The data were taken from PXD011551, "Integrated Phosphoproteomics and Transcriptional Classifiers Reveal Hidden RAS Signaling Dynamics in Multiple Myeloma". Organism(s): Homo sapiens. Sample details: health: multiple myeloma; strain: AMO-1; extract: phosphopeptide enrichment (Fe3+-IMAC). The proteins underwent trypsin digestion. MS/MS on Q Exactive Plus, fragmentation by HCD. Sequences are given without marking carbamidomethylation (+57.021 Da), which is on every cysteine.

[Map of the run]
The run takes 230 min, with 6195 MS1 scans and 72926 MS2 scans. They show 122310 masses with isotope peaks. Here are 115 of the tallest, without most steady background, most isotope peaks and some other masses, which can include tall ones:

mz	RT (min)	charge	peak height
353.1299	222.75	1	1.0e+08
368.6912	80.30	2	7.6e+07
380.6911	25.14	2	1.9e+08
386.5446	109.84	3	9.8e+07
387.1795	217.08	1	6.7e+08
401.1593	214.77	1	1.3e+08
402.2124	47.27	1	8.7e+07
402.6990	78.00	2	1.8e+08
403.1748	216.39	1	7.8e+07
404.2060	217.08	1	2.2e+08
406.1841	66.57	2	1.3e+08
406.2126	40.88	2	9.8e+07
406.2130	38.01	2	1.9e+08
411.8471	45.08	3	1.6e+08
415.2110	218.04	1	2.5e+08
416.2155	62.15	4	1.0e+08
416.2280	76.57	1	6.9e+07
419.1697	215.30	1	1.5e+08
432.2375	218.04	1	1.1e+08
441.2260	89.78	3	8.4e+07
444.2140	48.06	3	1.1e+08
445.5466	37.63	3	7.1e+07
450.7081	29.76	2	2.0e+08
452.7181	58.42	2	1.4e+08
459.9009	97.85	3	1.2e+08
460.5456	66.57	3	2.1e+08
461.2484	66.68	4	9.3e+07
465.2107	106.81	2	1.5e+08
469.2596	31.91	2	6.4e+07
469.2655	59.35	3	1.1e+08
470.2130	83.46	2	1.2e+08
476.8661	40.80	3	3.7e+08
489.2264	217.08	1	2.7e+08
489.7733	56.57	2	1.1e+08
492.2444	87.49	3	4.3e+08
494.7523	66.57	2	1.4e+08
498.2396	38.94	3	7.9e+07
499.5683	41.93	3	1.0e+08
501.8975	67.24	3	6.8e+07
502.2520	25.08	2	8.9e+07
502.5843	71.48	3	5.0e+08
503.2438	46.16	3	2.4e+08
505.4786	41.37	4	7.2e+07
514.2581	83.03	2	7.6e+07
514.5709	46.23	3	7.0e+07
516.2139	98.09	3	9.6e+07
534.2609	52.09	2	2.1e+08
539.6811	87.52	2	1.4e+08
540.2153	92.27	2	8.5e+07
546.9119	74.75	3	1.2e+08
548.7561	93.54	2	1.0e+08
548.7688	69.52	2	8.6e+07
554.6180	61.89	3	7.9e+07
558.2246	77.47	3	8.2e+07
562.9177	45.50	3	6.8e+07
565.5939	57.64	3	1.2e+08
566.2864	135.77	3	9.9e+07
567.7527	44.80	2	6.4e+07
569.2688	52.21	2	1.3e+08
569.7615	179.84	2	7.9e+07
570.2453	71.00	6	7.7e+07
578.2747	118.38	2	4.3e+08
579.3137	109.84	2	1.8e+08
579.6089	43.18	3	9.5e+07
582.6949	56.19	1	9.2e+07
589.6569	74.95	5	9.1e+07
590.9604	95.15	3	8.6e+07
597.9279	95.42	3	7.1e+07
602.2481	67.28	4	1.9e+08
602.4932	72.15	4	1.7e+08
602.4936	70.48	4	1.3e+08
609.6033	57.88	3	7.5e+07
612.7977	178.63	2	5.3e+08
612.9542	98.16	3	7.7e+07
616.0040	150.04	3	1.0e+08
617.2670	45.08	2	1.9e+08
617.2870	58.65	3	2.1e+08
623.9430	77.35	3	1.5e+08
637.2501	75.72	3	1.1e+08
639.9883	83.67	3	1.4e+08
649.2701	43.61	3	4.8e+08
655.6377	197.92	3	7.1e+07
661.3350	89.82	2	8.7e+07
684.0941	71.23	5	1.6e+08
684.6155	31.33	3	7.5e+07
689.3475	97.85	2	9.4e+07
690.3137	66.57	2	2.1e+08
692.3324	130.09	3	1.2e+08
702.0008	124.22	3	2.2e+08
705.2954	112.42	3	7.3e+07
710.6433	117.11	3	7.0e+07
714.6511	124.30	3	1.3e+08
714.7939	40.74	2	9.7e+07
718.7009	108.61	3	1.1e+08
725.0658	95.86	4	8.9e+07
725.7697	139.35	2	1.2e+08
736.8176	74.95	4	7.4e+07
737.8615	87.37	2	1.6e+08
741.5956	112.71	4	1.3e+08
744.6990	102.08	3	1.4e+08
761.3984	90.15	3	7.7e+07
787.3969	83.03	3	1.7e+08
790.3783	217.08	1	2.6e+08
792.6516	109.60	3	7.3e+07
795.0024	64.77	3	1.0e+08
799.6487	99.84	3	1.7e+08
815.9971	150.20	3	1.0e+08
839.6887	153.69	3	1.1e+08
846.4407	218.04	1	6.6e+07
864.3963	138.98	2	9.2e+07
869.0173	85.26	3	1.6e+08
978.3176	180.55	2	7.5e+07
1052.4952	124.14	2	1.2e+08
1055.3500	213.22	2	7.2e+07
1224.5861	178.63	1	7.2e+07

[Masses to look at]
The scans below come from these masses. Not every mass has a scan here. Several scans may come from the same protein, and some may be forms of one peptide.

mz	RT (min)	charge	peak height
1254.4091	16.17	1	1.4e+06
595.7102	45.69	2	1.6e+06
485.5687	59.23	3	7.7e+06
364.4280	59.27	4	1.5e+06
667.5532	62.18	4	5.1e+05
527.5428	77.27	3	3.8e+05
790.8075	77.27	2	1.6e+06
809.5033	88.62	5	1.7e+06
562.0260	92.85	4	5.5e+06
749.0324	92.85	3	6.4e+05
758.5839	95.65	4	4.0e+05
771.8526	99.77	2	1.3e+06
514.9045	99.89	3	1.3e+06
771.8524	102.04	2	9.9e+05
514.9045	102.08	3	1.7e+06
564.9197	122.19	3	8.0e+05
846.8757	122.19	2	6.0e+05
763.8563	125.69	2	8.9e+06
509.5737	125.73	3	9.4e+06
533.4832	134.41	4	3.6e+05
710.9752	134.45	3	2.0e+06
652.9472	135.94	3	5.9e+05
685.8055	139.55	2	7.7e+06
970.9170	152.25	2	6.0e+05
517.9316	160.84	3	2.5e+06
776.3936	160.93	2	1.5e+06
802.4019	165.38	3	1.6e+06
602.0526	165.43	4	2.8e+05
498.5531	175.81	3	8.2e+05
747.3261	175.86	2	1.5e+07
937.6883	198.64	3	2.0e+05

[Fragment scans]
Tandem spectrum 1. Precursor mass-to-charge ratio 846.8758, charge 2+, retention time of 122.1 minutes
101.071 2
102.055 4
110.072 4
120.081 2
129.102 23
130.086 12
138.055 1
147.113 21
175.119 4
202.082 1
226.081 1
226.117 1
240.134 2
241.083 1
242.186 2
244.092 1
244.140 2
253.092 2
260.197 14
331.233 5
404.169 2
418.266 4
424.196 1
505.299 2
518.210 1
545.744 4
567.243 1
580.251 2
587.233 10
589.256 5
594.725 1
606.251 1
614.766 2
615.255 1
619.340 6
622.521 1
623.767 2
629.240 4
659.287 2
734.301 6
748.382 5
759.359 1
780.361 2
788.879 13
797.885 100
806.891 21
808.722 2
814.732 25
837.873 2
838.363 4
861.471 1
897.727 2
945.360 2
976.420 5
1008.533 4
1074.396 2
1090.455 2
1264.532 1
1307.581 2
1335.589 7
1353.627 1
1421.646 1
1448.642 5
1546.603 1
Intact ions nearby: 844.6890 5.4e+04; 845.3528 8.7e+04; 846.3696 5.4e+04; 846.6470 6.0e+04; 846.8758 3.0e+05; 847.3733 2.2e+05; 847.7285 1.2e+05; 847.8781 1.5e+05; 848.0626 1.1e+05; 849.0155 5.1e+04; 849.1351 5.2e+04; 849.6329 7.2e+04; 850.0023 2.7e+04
Best hit: SRCNS(+79.97)FIENSSALK
Estimated confidence: 99%
Not ruled out: none found
Fragment annotation: 147.11 = y1+; 260.20 = y2+; 331.23 = y3+; 418.27 = y4+; 505.30 = y5+; 619.34 = y6+; 748.38 = y7+; 861.47 = y8+; 1008.53 = y9+; 244.14 = b2+; 404.17 = b3+; 518.21 = b4+; 945.36 = b7+; 1074.40 = b8+; 594.73 = b9++; 129.10 = y1-H2O+; 130.09 = y1-NH3+; 242.19 = y2-H2O+; 587.23 = b5-H3PO4+; 734.30 = b6-H3PO4+; 424.20 = b7-H3PO4++; 976.42 = b8-H3PO4+; 1090.46 = b9-H3PO4+; 545.74 = b9-H3PO4++; 589.26 = b10-H3PO4++; 629.24 = b10-H2O++; 1264.53 = b11-H3PO4+; 1335.59 = b12-H3PO4+; 1448.64 = b13-H3PO4+; 797.89 = p-H3PO4++; 837.87 = p-H2O++; 838.36 = p-NH3++; 202.08 = internal-NS; 226.08 = internal-EN-H2O; 244.09 = internal-EN; 102.06 = immonium E; 120.08 = immonium F

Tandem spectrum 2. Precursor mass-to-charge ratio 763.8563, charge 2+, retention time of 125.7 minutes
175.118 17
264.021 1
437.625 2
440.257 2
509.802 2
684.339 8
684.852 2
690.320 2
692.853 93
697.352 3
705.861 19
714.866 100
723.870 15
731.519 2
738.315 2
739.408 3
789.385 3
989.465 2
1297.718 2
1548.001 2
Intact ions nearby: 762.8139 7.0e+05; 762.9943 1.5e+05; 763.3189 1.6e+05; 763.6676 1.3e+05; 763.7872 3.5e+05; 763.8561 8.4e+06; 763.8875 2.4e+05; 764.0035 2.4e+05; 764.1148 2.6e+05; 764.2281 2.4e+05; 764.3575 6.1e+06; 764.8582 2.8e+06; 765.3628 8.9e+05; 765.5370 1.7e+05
Best hit: RLTS(+79.97)AEVPMATDR
Estimated confidence: 70%
Not ruled out: RLT(+79.97)SAEVPMATDR, 20%
Fragment annotation, taking the likeliest candidate: 175.12 = y1+; 690.32 = y6+; 789.39 = y7+; 989.47 = y9+; 738.32 = b6+; 440.26 = b4-H3PO4+; 739.41 = b7-H3PO4+; 714.87 = p-H3PO4++

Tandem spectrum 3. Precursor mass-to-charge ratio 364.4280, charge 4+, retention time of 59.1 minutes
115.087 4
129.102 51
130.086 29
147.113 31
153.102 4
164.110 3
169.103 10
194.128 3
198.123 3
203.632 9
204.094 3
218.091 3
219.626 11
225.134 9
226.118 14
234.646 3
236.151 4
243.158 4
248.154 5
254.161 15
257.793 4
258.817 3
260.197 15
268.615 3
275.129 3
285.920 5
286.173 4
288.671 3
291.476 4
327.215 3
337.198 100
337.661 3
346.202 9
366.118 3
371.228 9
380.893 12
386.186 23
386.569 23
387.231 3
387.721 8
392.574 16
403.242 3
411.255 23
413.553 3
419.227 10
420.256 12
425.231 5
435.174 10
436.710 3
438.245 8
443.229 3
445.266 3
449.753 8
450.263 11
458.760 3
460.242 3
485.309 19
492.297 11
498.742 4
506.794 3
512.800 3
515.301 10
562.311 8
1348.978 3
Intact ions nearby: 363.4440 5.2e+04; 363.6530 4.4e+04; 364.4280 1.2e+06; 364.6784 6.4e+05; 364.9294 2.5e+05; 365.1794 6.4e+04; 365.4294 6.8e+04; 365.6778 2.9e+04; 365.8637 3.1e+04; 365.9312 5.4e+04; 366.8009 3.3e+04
Best hit: T(+79.97)PRTPRT(+79.97)PQLK
Estimated confidence: 90%
Not ruled out: none found
Fragment annotation: 147.11 = y1+; 260.20 = y2+; 485.31 = y4+; 243.16 = y4++; 460.24 = y7++; 425.23 = y10+++; 435.17 = b3+; 218.09 = b3++; 268.62 = b4++; 129.10 = y1-H2O+; 130.09 = y1-NH3+; 371.23 = y3-NH3+; 234.65 = y4-NH3++; 411.26 = y7-H3PO4++; 337.20 = b3-H3PO4+; 169.10 = b3-H3PO4++; 438.25 = b4-H3PO4+; 219.63 = b4-H3PO4++; 346.20 = b6-H3PO4++; 386.19 = b6-H2O++; 436.71 = b7-H3PO4++; 198.12 = internal-PQ-CO; 226.12 = internal-PQ; 254.16 = internal-PR

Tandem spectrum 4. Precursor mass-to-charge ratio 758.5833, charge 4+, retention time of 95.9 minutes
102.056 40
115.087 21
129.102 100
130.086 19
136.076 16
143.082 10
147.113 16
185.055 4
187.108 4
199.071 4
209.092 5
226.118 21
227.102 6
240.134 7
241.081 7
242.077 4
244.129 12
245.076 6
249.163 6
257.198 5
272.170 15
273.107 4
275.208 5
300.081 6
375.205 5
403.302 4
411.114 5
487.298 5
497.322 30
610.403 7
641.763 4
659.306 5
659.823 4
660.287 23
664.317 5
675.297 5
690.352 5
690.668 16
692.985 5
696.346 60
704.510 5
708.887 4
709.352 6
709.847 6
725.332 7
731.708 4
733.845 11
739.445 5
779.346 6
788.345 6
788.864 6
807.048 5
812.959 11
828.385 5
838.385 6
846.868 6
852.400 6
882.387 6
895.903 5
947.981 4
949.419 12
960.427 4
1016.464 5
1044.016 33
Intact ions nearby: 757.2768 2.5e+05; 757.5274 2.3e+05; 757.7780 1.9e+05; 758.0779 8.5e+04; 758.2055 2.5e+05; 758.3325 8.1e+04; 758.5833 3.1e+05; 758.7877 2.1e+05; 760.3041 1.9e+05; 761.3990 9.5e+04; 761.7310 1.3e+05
Best hit: IS(+79.97)DSESEDPPRHQASDSENEELPKPR isolated at M+2
Estimated confidence: 25%
Not ruled out: ISDS(+79.97)ESEDPPRHQASDSENEELPKPR isolated at M+2, 20%; ISDSES(+79.97)EDPPRHQASDSENEELPKPR isolated at M+2, 15%
Fragment annotation, taking the likeliest candidate: 272.17 = y2+; 497.32 = y4+; 249.16 = y4++; 610.40 = y5+; 739.45 = y6+; 1044.02 = y18++; 696.35 = y18+++; 659.31 = y23++++; 102.06 = immonium E

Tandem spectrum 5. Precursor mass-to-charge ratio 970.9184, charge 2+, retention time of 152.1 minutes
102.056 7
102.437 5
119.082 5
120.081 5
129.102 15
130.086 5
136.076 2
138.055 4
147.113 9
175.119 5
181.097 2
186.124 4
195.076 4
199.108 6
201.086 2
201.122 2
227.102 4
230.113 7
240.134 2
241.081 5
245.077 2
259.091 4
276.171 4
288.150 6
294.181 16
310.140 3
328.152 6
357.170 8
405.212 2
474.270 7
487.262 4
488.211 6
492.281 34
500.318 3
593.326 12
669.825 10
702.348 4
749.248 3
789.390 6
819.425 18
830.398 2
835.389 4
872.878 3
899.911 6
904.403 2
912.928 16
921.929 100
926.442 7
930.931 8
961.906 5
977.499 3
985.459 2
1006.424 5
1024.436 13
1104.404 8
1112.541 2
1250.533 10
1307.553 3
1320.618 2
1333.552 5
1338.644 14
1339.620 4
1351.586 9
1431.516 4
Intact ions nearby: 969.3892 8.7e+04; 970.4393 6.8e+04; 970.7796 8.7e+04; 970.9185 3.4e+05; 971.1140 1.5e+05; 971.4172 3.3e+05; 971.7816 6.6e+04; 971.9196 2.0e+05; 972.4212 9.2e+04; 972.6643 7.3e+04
Best hit: RMS(+79.97)MYSQGTPETPTFK
Estimated confidence: 95%
Not ruled out: none found
Fragment annotation: 147.11 = y1+; 294.18 = y2+; 492.28 = y4+; 593.33 = y5+; 819.43 = y7+; 977.50 = y9+; 288.15 = b2+; 749.25 = b5+; 129.10 = y1-H2O+; 130.09 = y1-NH3+; 276.17 = y2-H2O+; 474.27 = y4-H2O+; 669.83 = y12-NH3++; 357.17 = b3-H3PO4+; 488.21 = b4-H3PO4+; 1024.44 = b9-H3PO4+; 1104.40 = b9-H2O+; 1250.53 = b11-H3PO4+; 1351.59 = b12-H3PO4+; 921.93 = p-H3PO4++; 961.91 = p-H2O++; 181.10 = internal-TP-H2O; 199.11 = internal-TP; 227.10 = internal-PE; 310.14 = internal-TPE-H2O; 328.15 = internal-TPE; 102.06 = immonium E; 120.08 = immonium F; 136.08 = immonium Y

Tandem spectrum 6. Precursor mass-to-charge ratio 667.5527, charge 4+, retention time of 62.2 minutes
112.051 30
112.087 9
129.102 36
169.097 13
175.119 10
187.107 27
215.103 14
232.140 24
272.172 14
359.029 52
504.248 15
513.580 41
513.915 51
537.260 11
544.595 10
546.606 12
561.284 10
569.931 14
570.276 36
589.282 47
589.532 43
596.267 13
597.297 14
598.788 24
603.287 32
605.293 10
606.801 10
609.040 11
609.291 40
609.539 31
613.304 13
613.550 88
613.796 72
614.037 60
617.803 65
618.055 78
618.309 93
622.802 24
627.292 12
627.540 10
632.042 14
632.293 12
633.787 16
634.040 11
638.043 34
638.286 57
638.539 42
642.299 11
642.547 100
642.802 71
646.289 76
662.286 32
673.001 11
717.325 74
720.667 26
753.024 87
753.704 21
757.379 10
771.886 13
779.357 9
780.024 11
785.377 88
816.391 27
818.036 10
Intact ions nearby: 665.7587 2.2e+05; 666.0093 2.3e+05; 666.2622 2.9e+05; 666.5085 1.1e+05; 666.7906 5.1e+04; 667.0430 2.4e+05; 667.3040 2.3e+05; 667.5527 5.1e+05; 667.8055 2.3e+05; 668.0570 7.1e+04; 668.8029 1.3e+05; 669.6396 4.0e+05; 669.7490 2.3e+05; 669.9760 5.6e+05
Best hit: VDPPMGEEGNHKRHS(+79.97)VVAGGGGGEGR isolated at M+1
Estimated confidence: 85%
Not ruled out: VDPPMGEEGN(+0.98)HKRHS(+79.97)VVAGGGGGEGR, 5%
Fragment annotation, taking the likeliest candidate: 175.12 = y1+; 232.14 = y2+; 646.29 = y8+; 717.33 = y9+; 816.39 = y10+; 818.04 = y24+++; 215.10 = b2+; 187.11 = a2+; 642.80 = p-H3PO4++++; 112.09 = immonium R-NH3

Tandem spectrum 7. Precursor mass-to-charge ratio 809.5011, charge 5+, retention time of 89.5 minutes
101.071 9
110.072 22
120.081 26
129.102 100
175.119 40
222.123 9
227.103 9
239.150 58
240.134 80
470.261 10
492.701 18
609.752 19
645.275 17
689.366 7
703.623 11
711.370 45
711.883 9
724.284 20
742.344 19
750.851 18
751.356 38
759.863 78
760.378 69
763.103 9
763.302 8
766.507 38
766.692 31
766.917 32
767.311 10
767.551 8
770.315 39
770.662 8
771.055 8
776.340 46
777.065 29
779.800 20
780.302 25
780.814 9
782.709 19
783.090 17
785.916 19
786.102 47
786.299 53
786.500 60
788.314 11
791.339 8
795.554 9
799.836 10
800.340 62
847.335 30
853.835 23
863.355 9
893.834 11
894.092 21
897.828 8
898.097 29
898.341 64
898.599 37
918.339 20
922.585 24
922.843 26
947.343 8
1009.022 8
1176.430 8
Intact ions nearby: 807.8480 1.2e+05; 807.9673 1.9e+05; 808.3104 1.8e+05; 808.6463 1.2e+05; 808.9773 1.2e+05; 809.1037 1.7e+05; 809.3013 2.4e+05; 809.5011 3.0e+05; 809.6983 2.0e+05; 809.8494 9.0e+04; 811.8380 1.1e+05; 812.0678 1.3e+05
Best hit: QKPESDDDS(+79.97)DREN(+0.98)KGEDT(+79.97)EMQNDSFHSDSHMDR isolated at M+1
Estimated confidence: 40%
Not ruled out: QKPESDDDS(+79.97)DRENKGEDT(+79.97)EMQNDSFHSDSHMDR isolated at M+2, 35%; QKPES(+79.97)DDDS(+79.97)DRENKGEDTEMQNDSFHSDSHMDR isolated at M+2, 5%
Fragment annotation, taking the likeliest candidate: 175.12 = y1+; 645.28 = y5+; 847.34 = y7+; 492.70 = y8++; 609.75 = y10++; 724.28 = y12++; 788.31 = y13++; 853.84 = y14++; 800.34 = b7+; 779.80 = y13-NH3++; 239.15 = b2-H2O+; 240.13 = b2-NH3+; 120.08 = b2-H2O++; 898.34 = b8-NH3+; 101.07 = a1+; 110.07 = immonium H; 780.30 = y13-NH3++ isotope

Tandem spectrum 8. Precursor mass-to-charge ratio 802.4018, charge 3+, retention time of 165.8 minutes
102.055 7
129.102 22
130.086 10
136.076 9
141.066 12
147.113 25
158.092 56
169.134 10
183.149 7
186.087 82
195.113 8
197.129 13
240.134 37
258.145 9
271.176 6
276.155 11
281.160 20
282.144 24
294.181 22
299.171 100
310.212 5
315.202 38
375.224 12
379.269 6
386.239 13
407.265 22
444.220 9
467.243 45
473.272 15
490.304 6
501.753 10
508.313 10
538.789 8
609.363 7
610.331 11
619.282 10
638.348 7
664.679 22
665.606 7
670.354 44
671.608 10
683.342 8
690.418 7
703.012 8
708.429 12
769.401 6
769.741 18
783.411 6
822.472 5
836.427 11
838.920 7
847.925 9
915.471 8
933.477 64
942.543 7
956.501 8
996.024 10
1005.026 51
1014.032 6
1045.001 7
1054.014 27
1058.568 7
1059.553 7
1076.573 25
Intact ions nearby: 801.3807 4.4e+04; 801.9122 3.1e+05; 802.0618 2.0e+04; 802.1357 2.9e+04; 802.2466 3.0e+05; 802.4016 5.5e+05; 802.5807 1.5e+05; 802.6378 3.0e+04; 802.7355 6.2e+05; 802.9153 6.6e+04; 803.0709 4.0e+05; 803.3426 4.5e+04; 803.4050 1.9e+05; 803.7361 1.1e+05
Best hit: NALPPVLTTVNGQS(+79.97)PPEHSAPAK
Estimated confidence: 98%
Not ruled out: none found
Fragment annotation: 147.11 = y1+; 315.20 = y3+; 386.24 = y4+; 473.27 = y5+; 610.33 = y6+; 836.43 = y8+; 933.48 = y9+; 467.24 = y9++; 1054.01 = y20++; 703.01 = y20+++; 186.09 = b2+; 299.17 = b3+; 129.10 = y1-H2O+; 130.09 = y1-NH3+; 915.47 = y9-H2O+; 501.75 = y10-H3PO4++; 956.50 = y19-H3PO4++; 1005.03 = y20-H3PO4++; 1045.00 = y20-H2O++; 281.16 = b3-H2O+; 282.14 = b3-NH3+; 158.09 = a2+; 271.18 = a3+; 769.74 = p-H3PO4+++; 169.13 = internal-PV-CO; 195.11 = internal-PP; 197.13 = internal-PV; 240.13 = internal-APA; 294.18 = internal-PPV; 310.21 = internal-PVL; 407.27 = internal-LPPV; 508.31 = internal-PPVLT; 609.36 = internal-PPVLTT; 619.28 = internal-PPEHSA; 102.06 = immonium E

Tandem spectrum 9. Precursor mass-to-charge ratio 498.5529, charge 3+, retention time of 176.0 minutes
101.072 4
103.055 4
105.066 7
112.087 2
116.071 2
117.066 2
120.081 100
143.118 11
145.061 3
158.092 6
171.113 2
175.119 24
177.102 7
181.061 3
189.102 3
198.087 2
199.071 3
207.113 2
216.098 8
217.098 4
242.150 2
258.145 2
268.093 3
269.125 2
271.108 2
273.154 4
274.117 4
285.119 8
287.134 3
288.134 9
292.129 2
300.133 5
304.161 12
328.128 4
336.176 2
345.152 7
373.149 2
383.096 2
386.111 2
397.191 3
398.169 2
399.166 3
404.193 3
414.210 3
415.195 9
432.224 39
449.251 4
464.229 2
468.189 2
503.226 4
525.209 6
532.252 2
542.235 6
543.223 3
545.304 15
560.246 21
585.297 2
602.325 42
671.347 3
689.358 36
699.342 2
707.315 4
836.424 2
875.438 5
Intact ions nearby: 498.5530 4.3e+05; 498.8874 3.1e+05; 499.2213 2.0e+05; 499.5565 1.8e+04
Best hit: SQS(+79.97)FAGFSGLQER
Estimated confidence: 98%
Not ruled out: none found
Fragment annotation: 175.12 = y1+; 304.16 = y2+; 432.22 = y3+; 545.30 = y4+; 273.15 = y4++; 602.33 = y5+; 689.36 = y6+; 836.42 = y7+; 216.10 = b2+; 383.10 = b3+; 158.09 = y1-NH3+; 287.13 = y2-NH3+; 414.21 = y3-H2O+; 415.20 = y3-NH3+; 585.30 = y5-NH3+; 671.35 = y6-H2O+; 336.18 = y6-H2O++; 875.44 = y8-H2O+; 198.09 = b2-H2O+; 199.07 = b2-NH3+; 285.12 = b3-H3PO4+; 503.23 = b5-H3PO4+; 560.25 = b6-H3PO4+; 707.32 = b7-H3PO4+; 117.07 = internal-SG-CO; 143.12 = internal-GL-CO; 145.06 = internal-SG; 171.11 = internal-GL; 242.15 = internal-LQ; 258.15 = internal-SGL; 274.12 = internal-GFS-H2O; 292.13 = internal-GFS; 386.11 = internal-S(+79.97)FA; 101.07 = immonium Q; 112.09 = immonium R-NH3; 120.08 = immonium F

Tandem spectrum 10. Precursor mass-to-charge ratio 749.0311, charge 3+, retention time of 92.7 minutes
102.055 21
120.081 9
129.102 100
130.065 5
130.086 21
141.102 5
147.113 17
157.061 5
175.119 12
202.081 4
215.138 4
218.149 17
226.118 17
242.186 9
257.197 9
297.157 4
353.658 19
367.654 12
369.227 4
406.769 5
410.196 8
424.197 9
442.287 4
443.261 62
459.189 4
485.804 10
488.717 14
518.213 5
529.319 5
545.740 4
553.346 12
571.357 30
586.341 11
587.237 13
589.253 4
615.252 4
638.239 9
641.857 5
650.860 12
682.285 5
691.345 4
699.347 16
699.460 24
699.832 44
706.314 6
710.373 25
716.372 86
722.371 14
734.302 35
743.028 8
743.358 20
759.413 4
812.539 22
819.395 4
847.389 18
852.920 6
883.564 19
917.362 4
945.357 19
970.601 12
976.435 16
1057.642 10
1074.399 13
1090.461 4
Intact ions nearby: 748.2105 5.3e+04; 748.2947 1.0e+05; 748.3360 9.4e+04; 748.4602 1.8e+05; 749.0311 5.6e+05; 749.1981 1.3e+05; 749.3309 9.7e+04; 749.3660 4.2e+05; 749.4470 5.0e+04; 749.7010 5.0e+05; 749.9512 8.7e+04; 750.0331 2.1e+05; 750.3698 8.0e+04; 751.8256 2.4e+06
Compared with scan 1, the neutral mass is about 552.33 Da heavier. Shared peaks include that scan's b4+, b7+, b8+ and y1+. Moved by the same mass: that scan's y2+ to 812.54 (y7+ here), y3+ to 883.56 (y8+ here), y4+ to 970.60 (y9+ here), y5+ to 1057.64 (y10+ here).
Best hit: SRCNS(+79.97)FIENSSALKKPQAK
Estimated confidence: 95%
Not ruled out: none found
Fragment annotation: 147.11 = y1+; 218.15 = y2+; 443.26 = y4+; 571.36 = y5+; 699.46 = y6+; 812.54 = y7+; 406.77 = y7++; 883.56 = y8+; 442.29 = y8++; 970.60 = y9+; 485.80 = y9++; 1057.64 = y10+; 529.32 = y10++; 586.34 = y11++; 650.86 = y12++; 518.21 = b4+; 945.36 = b7+; 1074.40 = b8+; 638.24 = b10++; 129.10 = y1-H2O+; 130.09 = y1-NH3+; 641.86 = y12-H2O++; 587.24 = b5-H3PO4+; 734.30 = b6-H3PO4+; 367.65 = b6-H3PO4++; 847.39 = b7-H3PO4+; 424.20 = b7-H3PO4++; 976.44 = b8-H3PO4+; 488.72 = b8-H3PO4++; 1090.46 = b9-H3PO4+; 545.74 = b9-H3PO4++; 589.25 = b10-H3PO4++; 852.92 = b15-H3PO4++; 917.36 = a7+; 716.37 = p-H3PO4+++; 743.03 = p-H2O+++; 743.36 = p-NH3+++; 202.08 = internal-NS; 226.12 = internal-PQ; 242.19 = internal-LK; 257.20 = internal-KK; 102.06 = immonium E; 120.08 = immonium F

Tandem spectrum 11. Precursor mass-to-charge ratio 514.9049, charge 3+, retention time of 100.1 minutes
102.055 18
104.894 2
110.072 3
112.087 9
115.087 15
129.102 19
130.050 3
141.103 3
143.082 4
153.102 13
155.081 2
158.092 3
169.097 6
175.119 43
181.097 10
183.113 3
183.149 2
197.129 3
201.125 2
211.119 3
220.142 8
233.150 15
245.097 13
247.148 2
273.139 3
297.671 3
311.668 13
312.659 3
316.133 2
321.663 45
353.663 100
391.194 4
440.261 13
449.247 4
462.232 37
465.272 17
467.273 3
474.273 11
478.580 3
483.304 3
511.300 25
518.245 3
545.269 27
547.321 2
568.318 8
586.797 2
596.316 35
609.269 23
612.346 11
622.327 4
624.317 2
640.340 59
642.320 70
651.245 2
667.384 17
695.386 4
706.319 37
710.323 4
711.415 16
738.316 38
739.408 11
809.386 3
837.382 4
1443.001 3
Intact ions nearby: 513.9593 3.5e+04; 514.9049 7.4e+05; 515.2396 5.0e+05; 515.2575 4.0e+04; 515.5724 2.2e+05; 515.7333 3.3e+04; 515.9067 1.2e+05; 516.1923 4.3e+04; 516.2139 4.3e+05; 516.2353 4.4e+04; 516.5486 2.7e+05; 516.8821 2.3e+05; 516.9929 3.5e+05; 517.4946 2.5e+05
Best hit: RLTS(+79.97)AEVPM(+15.99)ATDR
Estimated confidence: 55%
Not ruled out: RLT(+79.97)SAEVPM(+15.99)ATDR, 40%
Fragment annotation, taking the likeliest candidate: 175.12 = y1+; 391.19 = y3+; 462.23 = y4+; 706.32 = y6+; 353.66 = y6++; 609.27 = b5+; 738.32 = b6+; 837.38 = b7+; 158.09 = y1-NH3+; 545.27 = y5-CH4SO+; 642.32 = y6-CH4SO+; 321.66 = y6-CH4SO++; 440.26 = b4-H3PO4+; 511.30 = b5-H3PO4+; 640.34 = b6-H3PO4+; 739.41 = b7-H3PO4+; 710.32 = a6+; 197.13 = internal-VP; 245.10 = internal-PM(+15.99); 316.13 = internal-PM(+15.99)A; 102.06 = immonium E; 112.09 = immonium R-NH3

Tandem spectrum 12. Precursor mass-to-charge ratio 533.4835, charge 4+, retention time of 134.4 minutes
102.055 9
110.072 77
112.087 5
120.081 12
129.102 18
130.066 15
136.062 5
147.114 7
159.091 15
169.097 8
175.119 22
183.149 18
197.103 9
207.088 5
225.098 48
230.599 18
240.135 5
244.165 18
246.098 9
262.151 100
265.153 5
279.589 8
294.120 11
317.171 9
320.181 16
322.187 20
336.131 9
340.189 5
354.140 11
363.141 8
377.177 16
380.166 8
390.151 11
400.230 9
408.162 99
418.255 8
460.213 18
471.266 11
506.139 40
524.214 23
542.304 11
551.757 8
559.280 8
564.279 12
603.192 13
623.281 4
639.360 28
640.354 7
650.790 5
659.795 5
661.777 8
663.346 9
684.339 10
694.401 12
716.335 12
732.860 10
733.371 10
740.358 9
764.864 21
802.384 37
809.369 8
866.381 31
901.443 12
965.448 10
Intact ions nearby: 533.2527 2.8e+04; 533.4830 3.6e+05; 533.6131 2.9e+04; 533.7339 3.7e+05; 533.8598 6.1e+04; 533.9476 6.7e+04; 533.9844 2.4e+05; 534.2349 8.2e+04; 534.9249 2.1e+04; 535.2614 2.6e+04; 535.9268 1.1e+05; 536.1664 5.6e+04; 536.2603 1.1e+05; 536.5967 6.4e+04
Best hit: HSS(+79.97)NPPLESHVGWVM(+15.99)DSR
Estimated confidence: 90%
Not ruled out: HS(+79.97)SNPPLESHVGWVM(+15.99)DSR, 10%
Fragment annotation, taking the likeliest candidate: 175.12 = y1+; 262.15 = y2+; 377.18 = y3+; 524.21 = y4+; 623.28 = y5+; 866.38 = y7+; 965.45 = y8+; 551.76 = y9++; 659.80 = y11++; 716.34 = y12++; 764.86 = y13++; 225.10 = b2+; 506.14 = b4+; 603.19 = b5+; 661.78 = b12++; 460.21 = y4-CH4SO+; 559.28 = y5-CH4SO+; 802.38 = y7-CH4SO+; 650.79 = y11-H2O++; 684.34 = y12-CH4SO++; 732.86 = y13-CH4SO++; 207.09 = b2-H2O+; 294.12 = b3-H3PO4+; 408.16 = b4-H3PO4+; 197.10 = a2+; 336.13 = internal-ESH-H2O; 340.19 = internal-PLE; 354.14 = internal-ESH; 564.28 = internal-PLESH; 663.35 = internal-PLESHV; 102.06 = immonium E; 110.07 = immonium H; 112.09 = immonium R-NH3; 159.09 = immonium W

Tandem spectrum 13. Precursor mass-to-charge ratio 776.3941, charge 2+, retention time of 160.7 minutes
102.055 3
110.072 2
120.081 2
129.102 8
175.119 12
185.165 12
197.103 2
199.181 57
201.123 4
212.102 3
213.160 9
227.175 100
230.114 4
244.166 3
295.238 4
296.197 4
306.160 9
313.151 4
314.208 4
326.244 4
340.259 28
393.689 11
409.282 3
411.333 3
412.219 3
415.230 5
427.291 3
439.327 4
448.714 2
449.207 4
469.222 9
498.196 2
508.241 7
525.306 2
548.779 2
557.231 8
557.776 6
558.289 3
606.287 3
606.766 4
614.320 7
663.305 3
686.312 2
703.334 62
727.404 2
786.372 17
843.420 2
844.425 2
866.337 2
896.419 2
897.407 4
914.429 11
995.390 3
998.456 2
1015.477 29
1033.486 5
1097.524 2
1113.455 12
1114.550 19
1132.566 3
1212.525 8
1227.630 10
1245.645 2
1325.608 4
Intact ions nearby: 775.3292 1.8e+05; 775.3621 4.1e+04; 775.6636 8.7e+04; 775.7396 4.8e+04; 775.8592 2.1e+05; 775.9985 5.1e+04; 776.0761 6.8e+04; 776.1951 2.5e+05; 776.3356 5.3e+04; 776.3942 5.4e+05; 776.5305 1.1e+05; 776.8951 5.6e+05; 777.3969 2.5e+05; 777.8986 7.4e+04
Best hit: ILIVTQT(+79.97)PHYMR
Estimated confidence: 99%
Not ruled out: none found
Fragment annotation: 175.12 = y1+; 306.16 = y2+; 469.22 = y3+; 606.29 = y4+; 703.33 = y5+; 1113.46 = y8+; 557.23 = y8++; 1212.53 = y9+; 606.77 = y9++; 1325.61 = y10+; 663.31 = y10++; 227.18 = b2+; 340.26 = b3+; 439.33 = b4+; 686.31 = y5-NH3+; 786.37 = y6-H3PO4+; 866.34 = y6-H2O+; 393.69 = y6-H3PO4++; 914.43 = y7-H3PO4+; 498.20 = y7-NH3++; 1015.48 = y8-H3PO4+; 508.24 = y8-H3PO4++; 1114.55 = y9-H3PO4+; 557.78 = y9-H3PO4++; 1227.63 = y10-H3PO4+; 614.32 = y10-H3PO4++; 199.18 = a2+; 411.33 = a4+; 727.40 = p-H3PO4++; 185.17 = internal-IV-CO; 201.12 = internal-VT; 212.10 = internal-TQ-H2O; 213.16 = internal-IV; 230.11 = internal-TQ; 296.20 = internal-IVT-H2O; 314.21 = internal-IVT; 326.24 = internal-LIV; 427.29 = internal-LIVT; 110.07 = immonium H

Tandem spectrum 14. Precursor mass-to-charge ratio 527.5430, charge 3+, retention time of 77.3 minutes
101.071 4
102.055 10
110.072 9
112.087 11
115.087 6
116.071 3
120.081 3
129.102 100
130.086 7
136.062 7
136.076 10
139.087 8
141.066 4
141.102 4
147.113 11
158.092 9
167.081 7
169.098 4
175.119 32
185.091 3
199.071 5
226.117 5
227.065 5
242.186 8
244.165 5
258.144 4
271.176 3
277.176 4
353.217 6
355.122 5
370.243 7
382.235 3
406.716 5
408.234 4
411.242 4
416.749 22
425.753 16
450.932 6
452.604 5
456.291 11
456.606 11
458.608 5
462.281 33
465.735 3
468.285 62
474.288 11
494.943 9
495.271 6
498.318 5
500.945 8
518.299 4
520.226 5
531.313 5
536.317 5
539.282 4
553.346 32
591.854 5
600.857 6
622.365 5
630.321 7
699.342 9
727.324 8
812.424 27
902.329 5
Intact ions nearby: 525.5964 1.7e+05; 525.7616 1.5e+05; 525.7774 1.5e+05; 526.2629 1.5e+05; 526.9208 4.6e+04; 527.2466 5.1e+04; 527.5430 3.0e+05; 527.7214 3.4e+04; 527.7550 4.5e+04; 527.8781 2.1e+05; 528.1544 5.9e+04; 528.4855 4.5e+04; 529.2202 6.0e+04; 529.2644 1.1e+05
Best hit: KAAVLS(+79.97)DS(+79.97)EDEEK
Estimated confidence: 90%
Not ruled out: none found
Fragment annotation: 147.11 = y1+; 520.23 = y4+; 271.18 = b3+; 370.24 = b4+; 129.10 = y1-H2O+; 130.09 = y1-NH3+; 258.14 = y2-H2O+; 353.22 = b4-NH3+; 102.06 = immonium E

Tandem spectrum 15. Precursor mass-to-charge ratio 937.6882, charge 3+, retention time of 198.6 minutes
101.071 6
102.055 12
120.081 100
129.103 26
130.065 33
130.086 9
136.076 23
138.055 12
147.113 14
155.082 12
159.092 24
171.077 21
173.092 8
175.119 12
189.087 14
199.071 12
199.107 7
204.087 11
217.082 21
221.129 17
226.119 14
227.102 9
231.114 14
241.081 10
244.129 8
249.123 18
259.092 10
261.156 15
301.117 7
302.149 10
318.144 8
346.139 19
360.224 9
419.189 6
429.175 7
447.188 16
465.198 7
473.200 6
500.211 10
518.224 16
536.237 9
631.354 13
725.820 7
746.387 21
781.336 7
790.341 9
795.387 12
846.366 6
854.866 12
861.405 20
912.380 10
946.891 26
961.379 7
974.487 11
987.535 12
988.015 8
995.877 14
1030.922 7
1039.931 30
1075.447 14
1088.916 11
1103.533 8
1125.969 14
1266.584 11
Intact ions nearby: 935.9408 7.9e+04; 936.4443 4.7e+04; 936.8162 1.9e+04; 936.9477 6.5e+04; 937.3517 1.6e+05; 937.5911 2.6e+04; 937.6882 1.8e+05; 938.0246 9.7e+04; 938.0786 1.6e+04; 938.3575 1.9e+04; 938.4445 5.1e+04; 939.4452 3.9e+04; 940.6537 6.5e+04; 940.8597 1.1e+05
Best hit: N(+0.98)T(+79.97)FTAWSDEES(+79.97)DYEIDDRDVNK isolated at M+1
Estimated confidence: 85%
Not ruled out: NTFTAWS(+79.97)DEES(+79.97)DYEIDDRDVNK isolated at M+2, 5%
Fragment annotation, taking the likeliest candidate: 147.11 = y1+; 261.16 = y2+; 360.22 = y3+; 631.35 = y5+; 746.39 = y6+; 861.41 = y7+; 974.49 = y8+; 1103.53 = y9+; 1266.58 = y10+; 961.38 = y15++; 129.10 = y1-H2O+; 130.09 = y1-NH3+; 244.13 = y2-NH3+; 725.82 = y12-H3PO4++; 790.34 = y13-H3PO4++; 854.87 = y14-H3PO4++; 912.38 = y15-H3PO4++; 995.88 = y16-H2O++; 1088.92 = y17-H2O++; 199.07 = b2-H3PO4+; 346.14 = b3-H3PO4+; 447.19 = b4-H3PO4+; 518.22 = b5-H3PO4+; 155.08 = internal-TA-H2O; 173.09 = internal-TA; 221.13 = internal-FT-CO; 231.11 = internal-FT-H2O; 241.08 = internal-EE-H2O; 249.12 = internal-FT; 259.09 = internal-EE; 102.06 = immonium E; 120.08 = immonium F; 136.08 = immonium Y; 159.09 = immonium W

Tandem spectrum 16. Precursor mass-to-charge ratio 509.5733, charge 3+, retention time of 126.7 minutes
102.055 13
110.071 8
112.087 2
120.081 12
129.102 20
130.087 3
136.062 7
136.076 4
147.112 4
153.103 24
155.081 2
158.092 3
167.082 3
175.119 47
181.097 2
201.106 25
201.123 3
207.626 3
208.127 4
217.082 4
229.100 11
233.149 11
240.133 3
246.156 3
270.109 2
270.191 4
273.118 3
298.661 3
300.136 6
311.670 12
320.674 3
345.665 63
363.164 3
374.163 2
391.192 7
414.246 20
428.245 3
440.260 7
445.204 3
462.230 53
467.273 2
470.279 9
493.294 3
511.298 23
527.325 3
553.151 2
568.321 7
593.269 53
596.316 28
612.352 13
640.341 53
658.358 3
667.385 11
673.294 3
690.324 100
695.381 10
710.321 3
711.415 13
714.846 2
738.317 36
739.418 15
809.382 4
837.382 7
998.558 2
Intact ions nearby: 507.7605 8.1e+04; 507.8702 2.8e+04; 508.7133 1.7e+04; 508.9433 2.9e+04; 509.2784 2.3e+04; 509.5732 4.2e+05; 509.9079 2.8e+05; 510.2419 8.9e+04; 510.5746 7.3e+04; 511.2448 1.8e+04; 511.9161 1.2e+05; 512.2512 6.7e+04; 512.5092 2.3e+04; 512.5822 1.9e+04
Best hit: RLTS(+79.97)AEVPMATDR
Estimated confidence: 55%
Not ruled out: RLT(+79.97)SAEVPMATDR, 40%
Fragment annotation, taking the likeliest candidate: 175.12 = y1+; 391.19 = y3+; 462.23 = y4+; 593.27 = y5+; 690.32 = y6+; 345.67 = y6++; 270.19 = b2+; 738.32 = b6+; 837.38 = b7+; 158.09 = y1-NH3+; 273.12 = y2-NH3+; 374.16 = y3-NH3+; 445.20 = y4-NH3+; 673.29 = y6-NH3+; 440.26 = b4-H3PO4+; 511.30 = b5-H3PO4+; 640.34 = b6-H3PO4+; 320.67 = b6-H3PO4++; 710.32 = a6+; 201.11 = internal-PM-CO; 217.08 = internal-TD; 229.10 = internal-PM; 300.14 = internal-PMA; 102.06 = immonium E; 112.09 = immonium R-NH3

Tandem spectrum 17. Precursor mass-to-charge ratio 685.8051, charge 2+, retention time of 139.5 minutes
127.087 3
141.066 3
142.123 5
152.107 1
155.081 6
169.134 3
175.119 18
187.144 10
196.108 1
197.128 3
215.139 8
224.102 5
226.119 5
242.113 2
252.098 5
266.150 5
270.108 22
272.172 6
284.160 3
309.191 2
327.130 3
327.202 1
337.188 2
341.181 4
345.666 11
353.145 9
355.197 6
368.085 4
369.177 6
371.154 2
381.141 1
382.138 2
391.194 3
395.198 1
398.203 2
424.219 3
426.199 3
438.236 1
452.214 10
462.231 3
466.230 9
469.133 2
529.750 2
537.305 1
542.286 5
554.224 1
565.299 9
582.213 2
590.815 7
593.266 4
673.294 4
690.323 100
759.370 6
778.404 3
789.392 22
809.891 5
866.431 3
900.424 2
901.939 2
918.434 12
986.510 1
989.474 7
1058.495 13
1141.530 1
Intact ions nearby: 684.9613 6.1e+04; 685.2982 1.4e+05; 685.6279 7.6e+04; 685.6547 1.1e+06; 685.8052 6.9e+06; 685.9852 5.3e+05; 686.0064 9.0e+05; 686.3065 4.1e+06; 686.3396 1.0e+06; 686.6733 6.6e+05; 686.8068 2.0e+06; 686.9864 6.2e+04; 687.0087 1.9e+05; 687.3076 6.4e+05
Best hit: LTS(+79.97)AEVPMATDR
Estimated confidence: 99%
Not ruled out: none found
Fragment annotation: 175.12 = y1+; 391.19 = y3+; 462.23 = y4+; 593.27 = y5+; 690.32 = y6+; 345.67 = y6++; 789.39 = y7+; 395.20 = y7++; 918.43 = y8+; 989.47 = y9+; 215.14 = b2+; 382.14 = b3+; 582.21 = b5+; 673.29 = y6-NH3+; 900.42 = y8-H2O+; 1058.50 = y10-H3PO4+; 529.75 = y10-H3PO4++; 197.13 = b2-H2O+; 284.16 = b3-H3PO4+; 355.20 = b4-H3PO4+; 187.14 = a2+; 554.22 = a5+; 368.09 = internal-S(+79.97)AE; 469.13 = internal-TS(+79.97)AE

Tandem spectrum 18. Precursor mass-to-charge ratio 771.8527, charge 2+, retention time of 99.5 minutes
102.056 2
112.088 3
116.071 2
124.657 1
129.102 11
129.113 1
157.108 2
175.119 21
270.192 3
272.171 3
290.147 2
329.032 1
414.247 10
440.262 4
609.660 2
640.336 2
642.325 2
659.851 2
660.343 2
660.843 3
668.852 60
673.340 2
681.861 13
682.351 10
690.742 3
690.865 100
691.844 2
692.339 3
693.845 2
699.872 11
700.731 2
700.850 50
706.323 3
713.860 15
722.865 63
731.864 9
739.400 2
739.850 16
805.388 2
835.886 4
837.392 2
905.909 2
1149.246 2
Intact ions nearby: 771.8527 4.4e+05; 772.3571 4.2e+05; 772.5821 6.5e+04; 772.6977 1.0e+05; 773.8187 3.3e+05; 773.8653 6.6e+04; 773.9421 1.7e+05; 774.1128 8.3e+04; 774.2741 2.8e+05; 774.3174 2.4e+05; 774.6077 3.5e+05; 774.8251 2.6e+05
Best hit: RLTS(+79.97)AEVPM(+15.99)ATDR
Estimated confidence: 70%
Not ruled out: RLT(+79.97)SAEVPM(+15.99)ATDR, 30%
Fragment annotation, taking the likeliest candidate: 175.12 = y1+; 290.15 = y2+; 706.32 = y6+; 805.39 = y7+; 270.19 = b2+; 837.39 = b7+; 157.11 = y1-H2O+; 642.33 = y6-CH4SO+; 440.26 = b4-H3PO4+; 640.34 = b6-H3PO4+; 739.40 = b7-H3PO4+; 129.11 = a1+; 722.87 = p-H3PO4++; 102.06 = immonium E; 112.09 = immonium R-NH3

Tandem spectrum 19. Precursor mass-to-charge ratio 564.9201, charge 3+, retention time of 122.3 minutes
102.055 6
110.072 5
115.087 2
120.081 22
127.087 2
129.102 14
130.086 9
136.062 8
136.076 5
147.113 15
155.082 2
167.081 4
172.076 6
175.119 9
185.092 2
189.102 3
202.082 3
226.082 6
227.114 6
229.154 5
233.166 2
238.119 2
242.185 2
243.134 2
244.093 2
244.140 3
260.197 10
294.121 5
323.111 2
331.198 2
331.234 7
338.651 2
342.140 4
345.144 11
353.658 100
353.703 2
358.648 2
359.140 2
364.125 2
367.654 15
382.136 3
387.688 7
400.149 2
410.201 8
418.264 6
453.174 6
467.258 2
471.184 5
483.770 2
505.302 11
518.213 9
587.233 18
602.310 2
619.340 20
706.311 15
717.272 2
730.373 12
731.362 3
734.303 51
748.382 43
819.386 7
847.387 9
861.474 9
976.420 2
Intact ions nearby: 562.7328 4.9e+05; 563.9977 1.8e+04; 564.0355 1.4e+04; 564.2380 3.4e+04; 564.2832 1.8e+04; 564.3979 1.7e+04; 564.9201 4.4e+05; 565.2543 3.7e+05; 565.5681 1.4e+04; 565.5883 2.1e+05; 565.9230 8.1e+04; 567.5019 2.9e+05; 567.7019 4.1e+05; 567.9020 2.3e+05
Same neutral mass as scan 1, at another charge and at about the same time. Recurring here: scan 1's y1+, y2+, y3+, y4+, y5+, y6+, y7+ and y8+.
Best hit: SRCNS(+79.97)FIENSSALK
Estimated confidence: 99%
Not ruled out: none found
Fragment annotation: 147.11 = y1+; 260.20 = y2+; 331.23 = y3+; 418.26 = y4+; 505.30 = y5+; 619.34 = y6+; 748.38 = y7+; 861.47 = y8+; 244.14 = b2+; 518.21 = b4+; 717.27 = b12++; 129.10 = y1-H2O+; 130.09 = y1-NH3+; 242.19 = y2-H2O+; 602.31 = y6-NH3+; 730.37 = y7-H2O+; 731.36 = y7-NH3+; 227.11 = b2-NH3+; 587.23 = b5-H3PO4+; 294.12 = b5-H3PO4++; 734.30 = b6-H3PO4+; 367.65 = b6-H3PO4++; 847.39 = b7-H3PO4+; 976.42 = b8-H3PO4+; 202.08 = internal-NS; 226.08 = internal-EN-H2O; 243.13 = internal-IE; 244.09 = internal-EN; 102.06 = immonium E; 120.08 = immonium F

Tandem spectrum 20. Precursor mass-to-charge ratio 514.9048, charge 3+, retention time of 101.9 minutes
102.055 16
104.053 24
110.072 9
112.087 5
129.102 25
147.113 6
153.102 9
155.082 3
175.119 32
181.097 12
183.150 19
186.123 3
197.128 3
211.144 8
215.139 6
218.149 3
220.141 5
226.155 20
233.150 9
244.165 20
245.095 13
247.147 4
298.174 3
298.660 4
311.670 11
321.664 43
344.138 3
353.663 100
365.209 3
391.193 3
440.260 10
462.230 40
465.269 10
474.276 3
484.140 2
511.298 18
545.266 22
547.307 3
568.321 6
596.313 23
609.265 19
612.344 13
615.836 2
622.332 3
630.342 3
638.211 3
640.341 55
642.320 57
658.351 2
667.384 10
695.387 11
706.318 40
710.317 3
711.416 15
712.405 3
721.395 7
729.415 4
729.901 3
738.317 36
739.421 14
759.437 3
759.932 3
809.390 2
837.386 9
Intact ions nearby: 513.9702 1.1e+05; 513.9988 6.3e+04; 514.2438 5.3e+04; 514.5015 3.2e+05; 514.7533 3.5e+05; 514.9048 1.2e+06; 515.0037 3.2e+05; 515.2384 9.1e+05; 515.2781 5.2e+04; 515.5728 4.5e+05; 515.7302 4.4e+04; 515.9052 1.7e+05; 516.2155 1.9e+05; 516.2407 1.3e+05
Against scan 17, this peptide measures about 172.10 Da heavier. Recurring here: that scan's y1+, y3+ and y4+.
Best hit: RLTS(+79.97)AEVPM(+15.99)ATDR
Estimated confidence: 80%
Not ruled out: RLT(+79.97)SAEVPM(+15.99)ATDR, 20%
Fragment annotation, taking the likeliest candidate: 175.12 = y1+; 391.19 = y3+; 462.23 = y4+; 706.32 = y6+; 353.66 = y6++; 186.12 = b3++; 738.32 = b6+; 837.39 = b7+; 545.27 = y5-CH4SO+; 642.32 = y6-CH4SO+; 321.66 = y6-CH4SO++; 440.26 = b4-H3PO4+; 511.30 = b5-H3PO4+; 640.34 = b6-H3PO4+; 809.39 = a7+; 197.13 = internal-VP; 215.14 = internal-LT; 245.10 = internal-PM(+15.99); 102.06 = immonium E; 104.05 = immonium M; 112.09 = immonium R-NH3

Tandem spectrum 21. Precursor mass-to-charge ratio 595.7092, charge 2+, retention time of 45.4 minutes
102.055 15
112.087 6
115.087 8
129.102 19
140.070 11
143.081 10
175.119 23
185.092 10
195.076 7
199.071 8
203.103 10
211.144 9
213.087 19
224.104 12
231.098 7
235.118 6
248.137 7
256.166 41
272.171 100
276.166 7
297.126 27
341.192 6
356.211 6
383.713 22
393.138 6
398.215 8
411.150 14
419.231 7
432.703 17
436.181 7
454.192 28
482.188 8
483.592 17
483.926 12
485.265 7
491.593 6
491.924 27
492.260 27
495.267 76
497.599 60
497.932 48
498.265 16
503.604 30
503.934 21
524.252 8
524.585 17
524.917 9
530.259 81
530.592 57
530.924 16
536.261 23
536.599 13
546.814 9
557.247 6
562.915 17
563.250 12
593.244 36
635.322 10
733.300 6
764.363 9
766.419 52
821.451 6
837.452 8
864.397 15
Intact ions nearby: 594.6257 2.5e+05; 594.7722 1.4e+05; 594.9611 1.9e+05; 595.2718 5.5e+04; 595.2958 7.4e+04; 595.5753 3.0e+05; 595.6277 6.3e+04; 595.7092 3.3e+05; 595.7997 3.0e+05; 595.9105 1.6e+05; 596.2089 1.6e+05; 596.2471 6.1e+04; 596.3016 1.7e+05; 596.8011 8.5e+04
Best hit: ETES(+79.97)APGS(+79.97)PR
Estimated confidence: 98%
Not ruled out: none found
Fragment annotation: 175.12 = y1+; 272.17 = y2+; 593.24 = y5+; 297.13 = y5++; 231.10 = b2+; 341.19 = y3-H3PO4+; 398.22 = y4-H3PO4+; 495.27 = y5-H3PO4+; 248.14 = y5-H3PO4++; 733.30 = y7-H3PO4+; 213.09 = b2-H2O+; 102.06 = a1+; 203.10 = a2+; 112.09 = immonium R-NH3

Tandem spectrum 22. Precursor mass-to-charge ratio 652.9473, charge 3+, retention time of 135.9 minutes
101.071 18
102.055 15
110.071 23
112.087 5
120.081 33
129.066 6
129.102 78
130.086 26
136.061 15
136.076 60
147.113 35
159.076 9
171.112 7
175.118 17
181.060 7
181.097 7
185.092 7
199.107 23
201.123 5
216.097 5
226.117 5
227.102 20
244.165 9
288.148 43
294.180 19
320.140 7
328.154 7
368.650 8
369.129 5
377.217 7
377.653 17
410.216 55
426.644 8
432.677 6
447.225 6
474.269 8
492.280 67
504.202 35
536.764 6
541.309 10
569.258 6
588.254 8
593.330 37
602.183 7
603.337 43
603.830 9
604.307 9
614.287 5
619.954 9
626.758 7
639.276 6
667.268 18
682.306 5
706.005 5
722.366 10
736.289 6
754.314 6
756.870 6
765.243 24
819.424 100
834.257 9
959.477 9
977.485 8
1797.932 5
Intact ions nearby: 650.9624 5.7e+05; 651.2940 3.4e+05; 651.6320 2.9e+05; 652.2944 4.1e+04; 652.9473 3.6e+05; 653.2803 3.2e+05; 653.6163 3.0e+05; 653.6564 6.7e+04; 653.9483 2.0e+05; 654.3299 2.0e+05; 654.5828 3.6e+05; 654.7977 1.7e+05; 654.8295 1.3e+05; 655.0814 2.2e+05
Compared with scan 5, the neutral mass is about 16.00 Da heavier. Shared peaks include that scan's b2+, y1+, y2+, y4+, y5+, y7+ and y9+. Moved by the same mass: scan 5's b5+ to 765.24.
Best hit: RMS(+79.97)M(+15.99)YSQGTPETPTFK
Estimated confidence: 80%
Not ruled out: RM(+15.99)S(+79.97)MYSQGTPETPTFK, 15%
Fragment annotation, taking the likeliest candidate: 147.11 = y1+; 294.18 = y2+; 492.28 = y4+; 593.33 = y5+; 722.37 = y6+; 819.42 = y7+; 410.22 = y7++; 977.49 = y9+; 288.15 = b2+; 602.18 = b4+; 765.24 = b5+; 426.64 = b6++; 129.10 = y1-H2O+; 130.09 = y1-NH3+; 377.22 = y3-H2O+; 474.27 = y4-H2O+; 959.48 = y9-H2O+; 504.20 = b4-H3PO4+; 667.27 = b5-H3PO4+; 834.26 = b6-H2O+; 377.65 = b6-H3PO4++; 159.08 = internal-GT; 171.11 = internal-TP-CO; 181.10 = internal-TP-H2O; 199.11 = internal-TP; 216.10 = internal-SQ; 227.10 = internal-PE; 447.23 = internal-TPTF; 101.07 = immonium Q; 102.06 = immonium E; 112.09 = immonium R-NH3; 120.08 = immonium F; 136.08 = immonium Y

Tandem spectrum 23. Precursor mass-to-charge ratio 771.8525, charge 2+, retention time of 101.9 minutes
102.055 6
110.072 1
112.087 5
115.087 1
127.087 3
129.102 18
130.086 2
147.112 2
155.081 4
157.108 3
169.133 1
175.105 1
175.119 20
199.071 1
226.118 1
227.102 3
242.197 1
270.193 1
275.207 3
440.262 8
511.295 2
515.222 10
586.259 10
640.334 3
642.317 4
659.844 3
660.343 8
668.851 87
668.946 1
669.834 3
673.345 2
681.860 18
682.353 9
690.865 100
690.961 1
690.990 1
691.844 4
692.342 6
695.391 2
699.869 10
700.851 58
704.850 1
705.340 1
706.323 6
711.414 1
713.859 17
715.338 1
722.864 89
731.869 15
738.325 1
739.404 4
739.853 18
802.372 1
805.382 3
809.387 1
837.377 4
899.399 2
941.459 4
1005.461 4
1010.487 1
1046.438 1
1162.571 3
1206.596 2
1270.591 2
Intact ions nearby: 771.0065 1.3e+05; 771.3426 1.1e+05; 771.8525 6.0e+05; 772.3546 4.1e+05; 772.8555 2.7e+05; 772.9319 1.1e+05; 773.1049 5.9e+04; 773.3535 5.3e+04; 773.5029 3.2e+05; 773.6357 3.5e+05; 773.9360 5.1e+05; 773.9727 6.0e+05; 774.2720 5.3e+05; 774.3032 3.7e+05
Best hit: RLTS(+79.97)AEVPM(+15.99)ATDR
Estimated confidence: 75%
Not ruled out: RLT(+79.97)SAEVPM(+15.99)ATDR, 20%
Fragment annotation, taking the likeliest candidate: 175.12 = y1+; 706.32 = y6+; 805.38 = y7+; 1005.46 = y9+; 270.19 = b2+; 738.33 = b6+; 837.38 = b7+; 157.11 = y1-H2O+; 642.32 = y6-CH4SO+; 440.26 = b4-H3PO4+; 511.30 = b5-H3PO4+; 640.33 = b6-H3PO4+; 739.40 = b7-H3PO4+; 1270.59 = b12-H3PO4+; 242.20 = a2+; 809.39 = a7+; 722.86 = p-H3PO4++; 739.85 = p-CH4SO++; 102.06 = immonium E; 112.09 = immonium R-NH3

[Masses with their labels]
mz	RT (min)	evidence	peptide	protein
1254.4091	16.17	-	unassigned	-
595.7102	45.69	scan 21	ETES(+79.97)APGS(+79.97)PR	LARP1
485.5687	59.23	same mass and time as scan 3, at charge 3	T(+79.97)PRTPRT(+79.97)PQLK	LARP1
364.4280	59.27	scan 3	T(+79.97)PRTPRT(+79.97)PQLK	LARP1
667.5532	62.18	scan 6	VDPPMGEEGNHKRHS(+79.97)VVAGGGGGEGR isolated at M+1	LARP1
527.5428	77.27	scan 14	KAAVLS(+79.97)DS(+79.97)EDEEK	IWS1
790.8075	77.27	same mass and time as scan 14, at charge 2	KAAVLS(+79.97)DS(+79.97)EDEEK	IWS1
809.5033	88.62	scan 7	QKPESDDDS(+79.97)DREN(+0.98)KGEDT(+79.97)EMQNDSFHSDSHMDR isolated at M+1 (modification uncertain)	IWS1
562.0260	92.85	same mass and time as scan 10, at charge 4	SRCNS(+79.97)FIENSSALKKPQAK	RIPOR2
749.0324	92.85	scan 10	SRCNS(+79.97)FIENSSALKKPQAK	RIPOR2
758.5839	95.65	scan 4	IS(+79.97)DSESEDPPRHQASDSENEELPKPR isolated at M+2 (only a guess)	IWS1, if the peptide is right
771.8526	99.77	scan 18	RLTS(+79.97)AEVPM(+15.99)ATDR (site uncertain)	RIPOR2
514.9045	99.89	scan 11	RLTS(+79.97)AEVPM(+15.99)ATDR (site uncertain)	RIPOR2
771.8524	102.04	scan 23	RLTS(+79.97)AEVPM(+15.99)ATDR (site uncertain)	RIPOR2
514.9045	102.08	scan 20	RLTS(+79.97)AEVPM(+15.99)ATDR (site uncertain)	RIPOR2
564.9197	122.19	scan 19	SRCNS(+79.97)FIENSSALK	RIPOR2
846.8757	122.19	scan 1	SRCNS(+79.97)FIENSSALK	RIPOR2
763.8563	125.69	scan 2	RLTS(+79.97)AEVPMATDR (site uncertain)	RIPOR2
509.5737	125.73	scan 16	RLTS(+79.97)AEVPMATDR (site uncertain)	RIPOR2
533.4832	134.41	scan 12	HSS(+79.97)NPPLESHVGWVM(+15.99)DSR (site uncertain)	LARP1
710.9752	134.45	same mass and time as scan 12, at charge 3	HSS(+79.97)NPPLESHVGWVM(+15.99)DSR (site uncertain)	LARP1
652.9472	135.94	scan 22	RMS(+79.97)M(+15.99)YSQGTPETPTFK (site uncertain)	RIPOR2
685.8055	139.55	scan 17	LTS(+79.97)AEVPMATDR	RIPOR2
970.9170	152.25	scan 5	RMS(+79.97)MYSQGTPETPTFK	RIPOR2
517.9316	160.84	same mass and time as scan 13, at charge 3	ILIVTQT(+79.97)PHYMR	LARP1
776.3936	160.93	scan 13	ILIVTQT(+79.97)PHYMR	LARP1
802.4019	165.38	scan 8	NALPPVLTTVNGQS(+79.97)PPEHSAPAK	LARP1
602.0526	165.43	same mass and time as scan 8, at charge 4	NALPPVLTTVNGQS(+79.97)PPEHSAPAK	LARP1
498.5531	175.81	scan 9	SQS(+79.97)FAGFSGLQER	RIPOR2
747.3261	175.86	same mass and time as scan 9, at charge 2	SQS(+79.97)FAGFSGLQER	RIPOR2
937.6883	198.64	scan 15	N(+0.98)T(+79.97)FTAWSDEES(+79.97)DYEIDDRDVNK isolated at M+1 (modification uncertain)	LARP1

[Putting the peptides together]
- Scans 1, 2, 5, 9, 10, 11, 16, 17, 18, 19, 20, 22 and 23: 6 peptides of Rho family-interacting cell polarization regulator 2 (RIPOR2, Q9Y4F9). These scans cover residues 19-31, 33-51, 339-354 and 570-582 of its 1068 residues.
- Scans 3, 6, 8, 12, 13, 15 and 21: 7 peptides of La-related protein 1 (LARP1, Q6PKG0). These scans cover residues 130-152, 514-523, 621-654, 782-792, 822-839 and 1026-1051 of its 1096 residues.
- Scans 7 and 14: 2 peptides of Protein IWS1 homolog (IWS1, Q96ST2). These scans cover residues 325-357 and 393-405 of its 819 residues. Scan 4 may belong here too.